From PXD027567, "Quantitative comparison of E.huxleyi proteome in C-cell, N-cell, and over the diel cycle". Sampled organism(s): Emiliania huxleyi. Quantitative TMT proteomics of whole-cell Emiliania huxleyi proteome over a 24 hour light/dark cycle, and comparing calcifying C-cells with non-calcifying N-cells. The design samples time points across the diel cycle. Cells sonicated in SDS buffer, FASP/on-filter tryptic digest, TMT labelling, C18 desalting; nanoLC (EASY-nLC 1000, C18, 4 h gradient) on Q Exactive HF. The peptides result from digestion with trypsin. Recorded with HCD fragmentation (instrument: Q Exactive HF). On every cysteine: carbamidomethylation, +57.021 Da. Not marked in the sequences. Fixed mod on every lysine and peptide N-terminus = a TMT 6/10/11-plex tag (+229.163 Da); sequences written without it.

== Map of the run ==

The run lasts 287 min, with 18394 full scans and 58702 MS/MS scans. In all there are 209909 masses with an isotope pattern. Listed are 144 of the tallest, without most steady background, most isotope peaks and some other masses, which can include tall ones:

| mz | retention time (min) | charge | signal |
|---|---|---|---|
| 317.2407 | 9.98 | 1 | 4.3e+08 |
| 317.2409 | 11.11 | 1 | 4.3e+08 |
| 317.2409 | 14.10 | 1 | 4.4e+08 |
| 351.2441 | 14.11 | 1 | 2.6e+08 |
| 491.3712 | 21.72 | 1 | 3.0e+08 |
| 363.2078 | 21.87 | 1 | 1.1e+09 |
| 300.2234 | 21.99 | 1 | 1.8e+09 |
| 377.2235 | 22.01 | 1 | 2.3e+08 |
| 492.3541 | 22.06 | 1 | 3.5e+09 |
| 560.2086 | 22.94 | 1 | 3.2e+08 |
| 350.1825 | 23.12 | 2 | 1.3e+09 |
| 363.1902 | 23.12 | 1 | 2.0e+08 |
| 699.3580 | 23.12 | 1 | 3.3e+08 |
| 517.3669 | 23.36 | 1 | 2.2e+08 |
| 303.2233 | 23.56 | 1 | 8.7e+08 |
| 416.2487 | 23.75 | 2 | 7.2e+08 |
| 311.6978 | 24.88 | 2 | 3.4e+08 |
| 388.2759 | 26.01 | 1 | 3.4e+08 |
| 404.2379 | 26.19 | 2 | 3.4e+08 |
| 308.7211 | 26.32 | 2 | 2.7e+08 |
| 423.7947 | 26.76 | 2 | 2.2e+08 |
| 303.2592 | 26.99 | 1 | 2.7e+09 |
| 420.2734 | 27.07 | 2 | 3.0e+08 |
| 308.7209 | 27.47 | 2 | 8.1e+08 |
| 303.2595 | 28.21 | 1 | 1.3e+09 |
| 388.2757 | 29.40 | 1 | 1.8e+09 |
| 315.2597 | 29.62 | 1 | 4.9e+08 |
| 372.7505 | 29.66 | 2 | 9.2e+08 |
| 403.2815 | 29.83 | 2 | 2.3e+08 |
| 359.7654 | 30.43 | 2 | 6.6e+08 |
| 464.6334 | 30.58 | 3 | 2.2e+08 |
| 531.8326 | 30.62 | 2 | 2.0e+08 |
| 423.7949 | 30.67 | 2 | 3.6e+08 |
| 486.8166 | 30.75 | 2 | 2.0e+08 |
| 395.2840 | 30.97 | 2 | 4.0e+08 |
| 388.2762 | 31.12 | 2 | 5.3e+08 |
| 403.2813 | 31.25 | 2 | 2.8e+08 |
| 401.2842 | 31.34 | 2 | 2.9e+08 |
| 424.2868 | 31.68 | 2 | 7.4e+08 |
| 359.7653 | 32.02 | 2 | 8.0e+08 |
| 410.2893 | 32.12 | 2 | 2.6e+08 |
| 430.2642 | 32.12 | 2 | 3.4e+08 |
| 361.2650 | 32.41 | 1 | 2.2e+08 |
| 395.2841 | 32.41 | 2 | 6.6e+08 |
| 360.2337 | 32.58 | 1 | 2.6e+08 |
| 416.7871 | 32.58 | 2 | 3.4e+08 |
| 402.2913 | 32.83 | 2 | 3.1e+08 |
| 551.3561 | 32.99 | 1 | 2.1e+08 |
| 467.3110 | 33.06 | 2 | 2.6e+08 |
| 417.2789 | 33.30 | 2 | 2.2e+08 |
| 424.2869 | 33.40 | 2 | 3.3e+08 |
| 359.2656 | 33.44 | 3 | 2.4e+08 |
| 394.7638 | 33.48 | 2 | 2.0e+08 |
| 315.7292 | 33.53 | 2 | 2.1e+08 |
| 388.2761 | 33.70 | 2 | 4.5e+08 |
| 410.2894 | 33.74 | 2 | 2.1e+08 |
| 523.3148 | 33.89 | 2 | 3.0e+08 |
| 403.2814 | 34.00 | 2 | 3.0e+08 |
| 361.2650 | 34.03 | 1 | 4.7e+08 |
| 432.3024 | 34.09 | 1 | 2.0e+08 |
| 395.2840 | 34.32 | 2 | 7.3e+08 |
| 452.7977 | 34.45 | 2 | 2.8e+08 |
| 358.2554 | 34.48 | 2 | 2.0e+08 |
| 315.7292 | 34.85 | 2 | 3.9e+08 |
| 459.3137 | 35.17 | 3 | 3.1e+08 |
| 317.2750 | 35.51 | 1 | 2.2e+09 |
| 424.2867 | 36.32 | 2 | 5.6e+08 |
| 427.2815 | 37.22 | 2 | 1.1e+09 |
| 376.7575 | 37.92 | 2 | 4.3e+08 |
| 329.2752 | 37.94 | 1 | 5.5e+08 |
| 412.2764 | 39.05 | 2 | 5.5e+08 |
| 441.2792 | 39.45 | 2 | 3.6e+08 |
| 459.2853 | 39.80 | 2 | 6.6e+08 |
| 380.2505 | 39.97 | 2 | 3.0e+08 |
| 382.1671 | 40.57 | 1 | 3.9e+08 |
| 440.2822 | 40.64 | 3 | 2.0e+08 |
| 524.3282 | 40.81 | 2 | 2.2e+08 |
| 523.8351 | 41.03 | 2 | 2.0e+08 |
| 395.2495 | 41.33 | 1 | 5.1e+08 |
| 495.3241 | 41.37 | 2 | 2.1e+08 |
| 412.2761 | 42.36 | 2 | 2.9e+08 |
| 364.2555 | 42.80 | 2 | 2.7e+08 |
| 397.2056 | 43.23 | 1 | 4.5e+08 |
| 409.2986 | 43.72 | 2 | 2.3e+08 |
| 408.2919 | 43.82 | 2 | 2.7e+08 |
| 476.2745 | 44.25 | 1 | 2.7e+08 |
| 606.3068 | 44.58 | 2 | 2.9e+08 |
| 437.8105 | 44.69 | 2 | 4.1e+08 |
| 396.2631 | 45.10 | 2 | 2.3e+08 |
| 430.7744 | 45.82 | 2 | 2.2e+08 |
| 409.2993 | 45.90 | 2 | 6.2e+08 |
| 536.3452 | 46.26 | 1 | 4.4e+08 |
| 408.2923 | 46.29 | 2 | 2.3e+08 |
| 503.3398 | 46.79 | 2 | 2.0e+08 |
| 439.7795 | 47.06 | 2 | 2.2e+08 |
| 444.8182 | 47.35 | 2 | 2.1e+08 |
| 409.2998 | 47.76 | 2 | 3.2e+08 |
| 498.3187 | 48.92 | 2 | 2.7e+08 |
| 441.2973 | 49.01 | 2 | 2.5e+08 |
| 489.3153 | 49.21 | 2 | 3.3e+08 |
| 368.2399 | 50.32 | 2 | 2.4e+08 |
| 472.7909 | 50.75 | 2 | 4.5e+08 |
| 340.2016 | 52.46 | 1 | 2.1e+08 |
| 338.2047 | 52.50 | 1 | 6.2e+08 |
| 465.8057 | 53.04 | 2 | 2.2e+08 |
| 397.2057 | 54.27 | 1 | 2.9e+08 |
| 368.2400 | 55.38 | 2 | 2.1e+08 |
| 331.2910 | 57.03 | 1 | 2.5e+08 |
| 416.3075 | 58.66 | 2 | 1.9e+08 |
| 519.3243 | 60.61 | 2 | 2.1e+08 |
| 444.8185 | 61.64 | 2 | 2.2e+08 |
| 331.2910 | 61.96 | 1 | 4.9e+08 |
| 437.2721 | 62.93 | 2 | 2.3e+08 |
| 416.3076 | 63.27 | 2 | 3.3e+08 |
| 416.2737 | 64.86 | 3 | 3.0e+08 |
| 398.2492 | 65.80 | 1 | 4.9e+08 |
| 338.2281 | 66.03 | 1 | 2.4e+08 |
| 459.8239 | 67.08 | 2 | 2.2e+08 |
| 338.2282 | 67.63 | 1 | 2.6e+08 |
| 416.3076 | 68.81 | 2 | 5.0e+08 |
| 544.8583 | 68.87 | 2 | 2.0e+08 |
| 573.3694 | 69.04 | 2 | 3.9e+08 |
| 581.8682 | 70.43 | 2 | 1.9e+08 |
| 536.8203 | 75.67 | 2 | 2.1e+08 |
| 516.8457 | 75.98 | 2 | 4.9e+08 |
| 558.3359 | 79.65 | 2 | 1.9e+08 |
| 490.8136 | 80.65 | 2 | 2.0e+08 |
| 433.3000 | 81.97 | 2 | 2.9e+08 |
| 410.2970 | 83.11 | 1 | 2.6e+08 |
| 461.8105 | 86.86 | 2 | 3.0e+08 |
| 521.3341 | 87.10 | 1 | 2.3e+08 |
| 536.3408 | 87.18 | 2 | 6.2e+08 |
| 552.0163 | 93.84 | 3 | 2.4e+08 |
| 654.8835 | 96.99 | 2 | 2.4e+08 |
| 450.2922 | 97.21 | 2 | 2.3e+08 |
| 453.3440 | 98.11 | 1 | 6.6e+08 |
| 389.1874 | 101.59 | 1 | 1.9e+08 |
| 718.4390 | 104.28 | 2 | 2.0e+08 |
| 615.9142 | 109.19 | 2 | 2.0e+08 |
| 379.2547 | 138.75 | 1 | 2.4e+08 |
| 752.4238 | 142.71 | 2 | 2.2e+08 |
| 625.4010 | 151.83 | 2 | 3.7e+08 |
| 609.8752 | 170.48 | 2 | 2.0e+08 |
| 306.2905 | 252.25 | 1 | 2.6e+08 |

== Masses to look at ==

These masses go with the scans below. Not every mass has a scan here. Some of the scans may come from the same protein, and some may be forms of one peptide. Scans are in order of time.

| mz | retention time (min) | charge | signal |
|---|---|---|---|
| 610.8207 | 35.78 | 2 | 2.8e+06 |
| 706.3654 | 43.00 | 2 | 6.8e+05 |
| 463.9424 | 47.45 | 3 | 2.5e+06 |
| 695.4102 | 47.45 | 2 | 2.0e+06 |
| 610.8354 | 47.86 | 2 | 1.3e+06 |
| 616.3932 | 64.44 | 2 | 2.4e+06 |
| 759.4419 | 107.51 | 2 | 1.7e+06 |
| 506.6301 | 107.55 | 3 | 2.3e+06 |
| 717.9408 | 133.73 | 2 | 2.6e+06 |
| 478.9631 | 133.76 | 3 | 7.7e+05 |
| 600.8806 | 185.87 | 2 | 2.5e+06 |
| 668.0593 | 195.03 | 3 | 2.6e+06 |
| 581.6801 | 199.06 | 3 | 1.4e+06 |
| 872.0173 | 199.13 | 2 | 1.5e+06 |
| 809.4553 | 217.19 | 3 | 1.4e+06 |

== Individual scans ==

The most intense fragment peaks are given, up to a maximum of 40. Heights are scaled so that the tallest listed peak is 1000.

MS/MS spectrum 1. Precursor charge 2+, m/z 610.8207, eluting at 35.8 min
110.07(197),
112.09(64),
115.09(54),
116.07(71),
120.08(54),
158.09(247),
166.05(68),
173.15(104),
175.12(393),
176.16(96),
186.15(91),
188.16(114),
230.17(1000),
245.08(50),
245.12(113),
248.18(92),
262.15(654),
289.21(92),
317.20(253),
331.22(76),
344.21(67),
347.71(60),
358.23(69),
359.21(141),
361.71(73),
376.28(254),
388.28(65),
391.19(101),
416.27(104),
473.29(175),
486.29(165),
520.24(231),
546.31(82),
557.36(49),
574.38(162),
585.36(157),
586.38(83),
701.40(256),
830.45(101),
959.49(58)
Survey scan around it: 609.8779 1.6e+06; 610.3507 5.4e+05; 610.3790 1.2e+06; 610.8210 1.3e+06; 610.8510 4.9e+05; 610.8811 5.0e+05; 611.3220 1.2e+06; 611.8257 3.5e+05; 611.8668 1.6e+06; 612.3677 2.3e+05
Best hit: SVGLDEESR
Match confidence: 99%
Protein: Uncharacterized protein (EMIHUDRAFT_467573, R1FGK3)
Peak assignments:
imm R-NH3 112.09
y1-NH3 158.09
y1 175.12
tag ion 230.17
internal DE 245.08
y2-NH3 245.12
y2 262.15
a1 289.21
b1 317.20
a2 388.28
y3 391.19
b2 416.27
b3 473.29
y4 520.24
b4 586.38
b5 701.40
b6 830.45
b7 959.49

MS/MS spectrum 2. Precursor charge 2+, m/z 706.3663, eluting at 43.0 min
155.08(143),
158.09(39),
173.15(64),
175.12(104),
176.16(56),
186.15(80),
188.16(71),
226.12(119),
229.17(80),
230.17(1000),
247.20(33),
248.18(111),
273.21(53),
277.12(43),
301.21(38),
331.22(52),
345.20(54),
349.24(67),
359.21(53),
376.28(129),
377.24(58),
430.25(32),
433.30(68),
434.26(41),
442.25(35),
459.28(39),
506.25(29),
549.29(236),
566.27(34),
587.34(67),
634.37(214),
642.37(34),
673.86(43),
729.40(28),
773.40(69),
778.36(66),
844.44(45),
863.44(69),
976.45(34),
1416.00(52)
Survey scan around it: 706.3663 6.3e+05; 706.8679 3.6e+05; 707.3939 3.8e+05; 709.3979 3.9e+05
Best hit: FGDGGDGGSGK
Match confidence: 95%
Protein: Uncharacterized protein (EHUX00137_LOCUS36225, A0A7S3WWB0)
Peak assignments:
tag ion 230.17
a1 349.24
y1 376.28
b1 377.24
y2 433.30
b2 434.26
b3 549.29
y5 634.37
b6 778.36
y8 863.44

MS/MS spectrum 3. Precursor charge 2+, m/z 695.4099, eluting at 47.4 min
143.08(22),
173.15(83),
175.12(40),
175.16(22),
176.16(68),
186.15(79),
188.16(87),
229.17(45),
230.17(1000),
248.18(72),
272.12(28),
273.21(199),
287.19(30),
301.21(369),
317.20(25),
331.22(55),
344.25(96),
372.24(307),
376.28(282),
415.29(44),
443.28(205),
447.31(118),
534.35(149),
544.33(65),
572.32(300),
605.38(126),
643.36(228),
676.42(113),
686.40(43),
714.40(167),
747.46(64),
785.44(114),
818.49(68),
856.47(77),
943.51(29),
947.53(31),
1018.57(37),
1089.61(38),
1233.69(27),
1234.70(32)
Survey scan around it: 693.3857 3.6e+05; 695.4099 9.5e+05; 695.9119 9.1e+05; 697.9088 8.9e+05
Best hit: AAAEAAAASAK
Match confidence: 99%
Protein: indole-3-glycerol-phosphate synthase (EHUX00137_LOCUS39963, A0A7S3TM81)
Peak assignments:
internal AA 143.08
tag ion 230.17
internal AAE 272.12
a1 273.21
b1 301.21
a2 344.25
b2 372.24
y1 376.28
a3 415.29
b3 443.28
y2 447.31
y3 534.35
a4 544.33
b4 572.32
y4 605.38
b5 643.36
y5 676.42
p-H2O^2+ 686.40
b6 714.40
y6 747.46
b7 785.44
y7 818.49
b8 856.47
b9 943.51
y8 947.53
y9 1018.57
y10 1089.61

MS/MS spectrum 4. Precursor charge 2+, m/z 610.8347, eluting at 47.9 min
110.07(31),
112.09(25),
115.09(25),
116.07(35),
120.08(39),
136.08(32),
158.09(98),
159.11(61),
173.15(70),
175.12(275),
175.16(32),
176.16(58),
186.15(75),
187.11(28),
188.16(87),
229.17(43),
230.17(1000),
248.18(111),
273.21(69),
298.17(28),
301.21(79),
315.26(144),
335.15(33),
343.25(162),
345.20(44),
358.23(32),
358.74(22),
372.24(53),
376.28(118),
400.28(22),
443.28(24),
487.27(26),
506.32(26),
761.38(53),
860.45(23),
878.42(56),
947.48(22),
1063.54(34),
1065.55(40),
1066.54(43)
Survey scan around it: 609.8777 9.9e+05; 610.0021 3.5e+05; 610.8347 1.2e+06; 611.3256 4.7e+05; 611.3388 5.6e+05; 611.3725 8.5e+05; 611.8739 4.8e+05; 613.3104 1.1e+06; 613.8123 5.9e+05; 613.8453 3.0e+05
Best hit: IGGCSGVSVR
Match confidence: 99%
Protein: indole-3-glycerol-phosphate synthase (EHUX00137_LOCUS39963, A0A7S3TM81)
Peak assignments:
imm R-NH3 112.09
y1-NH3 158.09
y1 175.12
tag ion 230.17
a1 315.26
b1 343.25
b2 400.28
b6 761.38
b7 860.45
y9 878.42
b8 947.48

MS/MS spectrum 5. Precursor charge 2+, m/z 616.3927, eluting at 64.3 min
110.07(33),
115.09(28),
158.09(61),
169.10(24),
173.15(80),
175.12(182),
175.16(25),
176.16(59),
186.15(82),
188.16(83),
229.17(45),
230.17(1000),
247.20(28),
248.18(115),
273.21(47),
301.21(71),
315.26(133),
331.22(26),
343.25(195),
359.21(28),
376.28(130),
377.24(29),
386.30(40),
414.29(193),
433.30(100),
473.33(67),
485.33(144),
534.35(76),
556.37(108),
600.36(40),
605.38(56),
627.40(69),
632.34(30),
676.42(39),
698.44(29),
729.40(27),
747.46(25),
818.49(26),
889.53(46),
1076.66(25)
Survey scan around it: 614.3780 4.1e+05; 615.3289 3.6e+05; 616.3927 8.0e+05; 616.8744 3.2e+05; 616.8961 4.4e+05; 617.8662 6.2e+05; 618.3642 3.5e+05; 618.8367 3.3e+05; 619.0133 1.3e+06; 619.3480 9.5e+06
Best hit: LAAAAATGK
Match confidence: 99%
Protein: Major facilitator superfamily (MFS) profile domain-containing protein (EHUX00137_LOCUS21346, A0A7S3SII3)
Peak assignments:
tag ion 230.17
a1 315.26
b1 343.25
y1 376.28
a2 386.30
b2 414.29
y2 433.30
b3 485.33
y3 534.35
b4 556.37
y4 605.38
b5 627.40
y5 676.42
b6 698.44
y6 747.46
y7 818.49
y8 889.53

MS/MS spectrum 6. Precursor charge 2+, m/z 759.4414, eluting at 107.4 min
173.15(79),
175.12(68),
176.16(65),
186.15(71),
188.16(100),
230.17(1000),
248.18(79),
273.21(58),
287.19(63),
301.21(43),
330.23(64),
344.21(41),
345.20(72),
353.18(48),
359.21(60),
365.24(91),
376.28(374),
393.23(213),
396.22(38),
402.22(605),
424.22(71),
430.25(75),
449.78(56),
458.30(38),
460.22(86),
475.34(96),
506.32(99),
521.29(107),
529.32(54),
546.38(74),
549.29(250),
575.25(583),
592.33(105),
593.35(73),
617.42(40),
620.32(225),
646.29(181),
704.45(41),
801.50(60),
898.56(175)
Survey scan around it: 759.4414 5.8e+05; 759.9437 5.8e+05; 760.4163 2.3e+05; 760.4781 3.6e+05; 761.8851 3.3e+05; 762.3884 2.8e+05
Best hit: GDFAPPSAAVK
Match confidence: 99%
Protein: indole-3-glycerol-phosphate synthase (EHUX00137_LOCUS39963, A0A7S3TM81)
Peak assignments:
tag ion 230.17
b1 287.19
y5-NH3^2+ 344.21
internal APPS 353.18
y1 376.28
b2 402.22
internal PPSAA 424.22
y7^2+ 449.78
y2 475.34
a3 521.29
y3 546.38
b3 549.29
a4 592.33
y4 617.42
b4 620.32
y5 704.45
y6 801.50
y7 898.56

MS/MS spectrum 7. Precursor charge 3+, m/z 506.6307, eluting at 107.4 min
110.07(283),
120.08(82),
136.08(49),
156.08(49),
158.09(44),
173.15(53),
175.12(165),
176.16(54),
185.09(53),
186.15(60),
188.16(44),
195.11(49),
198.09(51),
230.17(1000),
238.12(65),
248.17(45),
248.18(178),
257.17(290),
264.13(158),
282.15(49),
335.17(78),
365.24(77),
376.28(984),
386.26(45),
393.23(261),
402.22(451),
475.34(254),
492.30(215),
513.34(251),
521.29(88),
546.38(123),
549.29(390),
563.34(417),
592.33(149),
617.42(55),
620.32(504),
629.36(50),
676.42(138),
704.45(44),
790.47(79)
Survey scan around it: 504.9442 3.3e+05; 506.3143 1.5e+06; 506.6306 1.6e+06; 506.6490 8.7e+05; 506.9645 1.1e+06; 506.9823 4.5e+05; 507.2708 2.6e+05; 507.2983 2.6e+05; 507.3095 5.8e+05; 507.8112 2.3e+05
Same neutral mass as scan 6, at another charge and at about the same time. Shared peaks include scan 6's b2, b3, b4, y1, y2, y3, y4 and y5.
Best hit: GDFAPPSAAVK
Match confidence: 99%
Protein: indole-3-glycerol-phosphate synthase (EHUX00137_LOCUS39963, A0A7S3TM81)
Peak assignments:
imm F 120.08
tag ion 230.17
internal PPS-H2O 264.13
internal PPS 282.15
y1 376.28
b2 402.22
y2 475.34
a3 521.29
y3 546.38
b3 549.29
a4 592.33
y4 617.42
b4 620.32
y5 704.45

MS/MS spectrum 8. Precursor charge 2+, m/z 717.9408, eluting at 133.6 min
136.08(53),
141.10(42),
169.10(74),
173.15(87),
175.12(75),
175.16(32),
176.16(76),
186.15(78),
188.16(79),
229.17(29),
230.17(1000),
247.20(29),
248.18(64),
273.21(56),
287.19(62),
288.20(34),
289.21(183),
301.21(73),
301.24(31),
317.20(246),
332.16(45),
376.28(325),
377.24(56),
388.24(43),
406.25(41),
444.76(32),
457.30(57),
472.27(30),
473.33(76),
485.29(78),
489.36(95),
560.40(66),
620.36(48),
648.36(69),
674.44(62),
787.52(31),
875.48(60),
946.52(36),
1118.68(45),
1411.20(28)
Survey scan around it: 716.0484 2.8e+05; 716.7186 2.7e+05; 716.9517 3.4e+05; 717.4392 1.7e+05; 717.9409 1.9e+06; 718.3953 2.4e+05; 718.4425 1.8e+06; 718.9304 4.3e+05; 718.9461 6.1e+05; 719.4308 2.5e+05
Best hit: SPAYLNALK
Match confidence: 99%
Protein: U2A'/phosphoprotein 32 family A C-terminal domain-containing protein (EMIHUDRAFT_249152, R1BG15)
Peak assignments:
imm Y 136.08
tag ion 230.17
a1 289.21
b1 317.20
internal PAY 332.16
y1 376.28
a3 457.30
b3 485.29
y2 489.36
y3 560.40
a4 620.36
b4 648.36
y4 674.44
y5 787.52
b6 875.48
b7 946.52
y8 1118.68

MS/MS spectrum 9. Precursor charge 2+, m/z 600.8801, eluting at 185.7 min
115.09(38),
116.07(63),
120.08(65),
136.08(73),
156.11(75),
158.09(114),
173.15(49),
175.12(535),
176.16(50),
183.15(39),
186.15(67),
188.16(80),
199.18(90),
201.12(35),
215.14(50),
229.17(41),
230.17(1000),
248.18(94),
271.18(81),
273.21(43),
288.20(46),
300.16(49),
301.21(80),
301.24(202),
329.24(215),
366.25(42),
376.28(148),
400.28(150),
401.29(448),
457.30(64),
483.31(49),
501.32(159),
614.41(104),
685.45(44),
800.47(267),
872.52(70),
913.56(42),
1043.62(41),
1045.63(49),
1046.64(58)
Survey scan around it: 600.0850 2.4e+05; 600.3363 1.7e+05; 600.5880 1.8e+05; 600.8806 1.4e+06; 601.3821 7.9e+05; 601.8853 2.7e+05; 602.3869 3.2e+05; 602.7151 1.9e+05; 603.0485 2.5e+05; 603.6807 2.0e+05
Best hit: VATLADLIR
Match confidence: 99%
Protein: orotate phosphoribosyltransferase (EHUX00137_LOCUS818, A0A7S3RE08)
Peak assignments:
y1-NH3 158.09
y1 175.12
internal TL 215.14
tag ion 230.17
y2-NH3 271.18
y2 288.20
internal LAD 300.16
a1 301.24
b1 329.24
b2 400.28
y3 401.29
b3-H2O 483.31
b3 501.32
b4 614.41
b5 685.45
b6 800.47
y8 872.52
b7 913.56

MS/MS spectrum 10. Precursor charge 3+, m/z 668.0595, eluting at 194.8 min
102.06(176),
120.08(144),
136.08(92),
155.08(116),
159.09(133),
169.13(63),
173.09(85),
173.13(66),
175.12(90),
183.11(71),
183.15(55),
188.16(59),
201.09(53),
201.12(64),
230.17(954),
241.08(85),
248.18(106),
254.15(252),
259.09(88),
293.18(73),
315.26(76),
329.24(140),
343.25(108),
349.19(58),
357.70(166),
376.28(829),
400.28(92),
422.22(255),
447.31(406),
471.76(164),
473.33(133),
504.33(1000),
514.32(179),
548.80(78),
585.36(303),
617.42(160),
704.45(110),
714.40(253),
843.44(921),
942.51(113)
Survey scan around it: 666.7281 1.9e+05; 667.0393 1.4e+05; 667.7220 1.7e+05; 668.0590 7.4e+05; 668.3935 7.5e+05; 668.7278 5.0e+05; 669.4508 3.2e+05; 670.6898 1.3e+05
Best hit: VANAEEVATALSLGAK
Match confidence: 99%
Protein: indole-3-glycerol-phosphate synthase (EHUX00137_LOCUS39963, A0A7S3TM81)
Peak assignments:
imm E 102.06
internal AT-H2O 155.08
internal AT 173.09
internal LS-CO 173.13
internal LS-H2O 183.11
internal AE 201.09
internal LS 201.12
tag ion 230.17
internal EE-H2O 241.08
internal EE 259.09
b1 329.24
y1 376.28
b2 400.28
y2 447.31
y3 504.33
b3 514.32
b4 585.36
y4 617.42
y5 704.45
b5 714.40
b6 843.44
b7 942.51

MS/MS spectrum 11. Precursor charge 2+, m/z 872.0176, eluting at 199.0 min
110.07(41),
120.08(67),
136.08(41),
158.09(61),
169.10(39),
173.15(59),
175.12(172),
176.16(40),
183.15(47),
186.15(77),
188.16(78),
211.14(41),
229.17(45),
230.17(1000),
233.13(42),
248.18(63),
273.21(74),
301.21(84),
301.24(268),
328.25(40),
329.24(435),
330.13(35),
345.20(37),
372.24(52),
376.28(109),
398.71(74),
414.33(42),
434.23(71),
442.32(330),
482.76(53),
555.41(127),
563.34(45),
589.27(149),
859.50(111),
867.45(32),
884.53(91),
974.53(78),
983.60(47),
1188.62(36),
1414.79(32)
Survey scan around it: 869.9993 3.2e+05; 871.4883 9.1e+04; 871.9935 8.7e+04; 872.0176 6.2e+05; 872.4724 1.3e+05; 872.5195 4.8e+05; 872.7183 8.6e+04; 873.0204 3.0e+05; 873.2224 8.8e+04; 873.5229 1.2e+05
Best hit: VLIVDDVITAGTAAR
Match confidence: 99%
Protein: orotate phosphoribosyltransferase (EHUX00137_LOCUS818, A0A7S3RE08)
Peak assignments:
y1-NH3 158.09
y1 175.12
tag ion 230.17
a1 301.24
b1 329.24
internal VDD 330.13
a2 414.33
b2 442.32
b3 555.41
y9 859.50
b6 884.53
y10 974.53
b7 983.60
y12 1188.62
y14 1414.79

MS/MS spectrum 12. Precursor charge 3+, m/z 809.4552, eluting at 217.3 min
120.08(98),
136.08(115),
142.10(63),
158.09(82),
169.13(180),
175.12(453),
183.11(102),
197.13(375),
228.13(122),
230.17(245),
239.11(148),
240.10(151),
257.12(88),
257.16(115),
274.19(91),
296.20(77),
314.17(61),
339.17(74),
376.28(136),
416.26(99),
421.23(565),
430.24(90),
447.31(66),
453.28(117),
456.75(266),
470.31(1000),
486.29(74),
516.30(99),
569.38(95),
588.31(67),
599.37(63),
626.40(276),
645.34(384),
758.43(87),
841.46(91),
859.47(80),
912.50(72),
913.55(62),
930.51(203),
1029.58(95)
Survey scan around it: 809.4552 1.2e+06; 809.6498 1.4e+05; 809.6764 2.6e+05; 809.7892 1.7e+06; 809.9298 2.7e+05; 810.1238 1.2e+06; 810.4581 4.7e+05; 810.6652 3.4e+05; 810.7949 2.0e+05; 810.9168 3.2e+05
Best hit: GAGTELTAVQQVESSLGVPVVR
Match confidence: 99%
Protein: orotate phosphoribosyltransferase (EHUX00137_LOCUS818, A0A7S3RE08)
Peak assignments:
y1-NH3 158.09
internal VP-CO 169.13
y1 175.12
internal VP 197.13
internal VQ 228.13
tag ion 230.17
internal QQ 257.12
y2-NH3 257.16
y2 274.19
internal VPV 296.20
y4-NH3 453.28
y4 470.31
b4 516.30
y5 569.38
y6 626.40
b5 645.34
b6 758.43
b7-H2O 841.46
b7 859.47
b8-H2O 912.50
y9 913.55
b8 930.51
b9 1029.58

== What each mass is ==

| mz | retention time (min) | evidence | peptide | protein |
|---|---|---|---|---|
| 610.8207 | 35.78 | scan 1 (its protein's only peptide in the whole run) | SVGLDEESR | Uncharacterized protein (R1FGK3) (rests on one peptide) |
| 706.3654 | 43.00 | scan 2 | FGDGGDGGSGK | Uncharacterized protein (A0A7S3WWB0) |
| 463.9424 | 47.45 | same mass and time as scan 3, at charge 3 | AAAEAAAASAK | indole-3-glycerol-phosphate synthase (A0A7S3TM81) |
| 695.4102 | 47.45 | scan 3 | AAAEAAAASAK | indole-3-glycerol-phosphate synthase (A0A7S3TM81) |
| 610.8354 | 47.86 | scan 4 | IGGCSGVSVR | indole-3-glycerol-phosphate synthase (A0A7S3TM81) |
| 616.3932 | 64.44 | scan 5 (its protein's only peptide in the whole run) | LAAAAATGK | Major facilitator superfamily (MFS) profile domain-containing protein (A0A7S3SII3) (rests on one peptide) |
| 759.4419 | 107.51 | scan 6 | GDFAPPSAAVK | indole-3-glycerol-phosphate synthase (A0A7S3TM81) |
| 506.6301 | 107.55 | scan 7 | GDFAPPSAAVK | indole-3-glycerol-phosphate synthase (A0A7S3TM81) |
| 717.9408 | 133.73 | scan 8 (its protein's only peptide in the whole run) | SPAYLNALK | U2A'/phosphoprotein 32 family A C-terminal domain-containing protein (R1BG15) (rests on one peptide) |
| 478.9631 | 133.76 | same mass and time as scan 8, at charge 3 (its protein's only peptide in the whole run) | SPAYLNALK | U2A'/phosphoprotein 32 family A C-terminal domain-containing protein (R1BG15) (rests on one peptide) |
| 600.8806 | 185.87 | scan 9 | VATLADLIR | orotate phosphoribosyltransferase (A0A7S3RE08) |
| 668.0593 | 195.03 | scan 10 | VANAEEVATALSLGAK | indole-3-glycerol-phosphate synthase (A0A7S3TM81) |
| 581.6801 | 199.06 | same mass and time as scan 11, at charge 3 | VLIVDDVITAGTAAR | orotate phosphoribosyltransferase (A0A7S3RE08) |
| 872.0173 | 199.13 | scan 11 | VLIVDDVITAGTAAR | orotate phosphoribosyltransferase (A0A7S3RE08) |
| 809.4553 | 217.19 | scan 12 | GAGTELTAVQQVESSLGVPVVR | orotate phosphoribosyltransferase (A0A7S3RE08) |

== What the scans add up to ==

- Scans 3, 4, 6, 7 and 10: 4 peptides of indole-3-glycerol-phosphate synthase (EHUX00137_LOCUS39963, A0A7S3TM81). These scans cover residues 87-97, 103-113, 159-168 and 252-267 of its 368 residues.
- Scans 9, 11 and 12: 3 peptides of orotate phosphoribosyltransferase (EHUX00137_LOCUS818, A0A7S3RE08). These scans cover residues 141-155 and 181-211 of its 230 residues.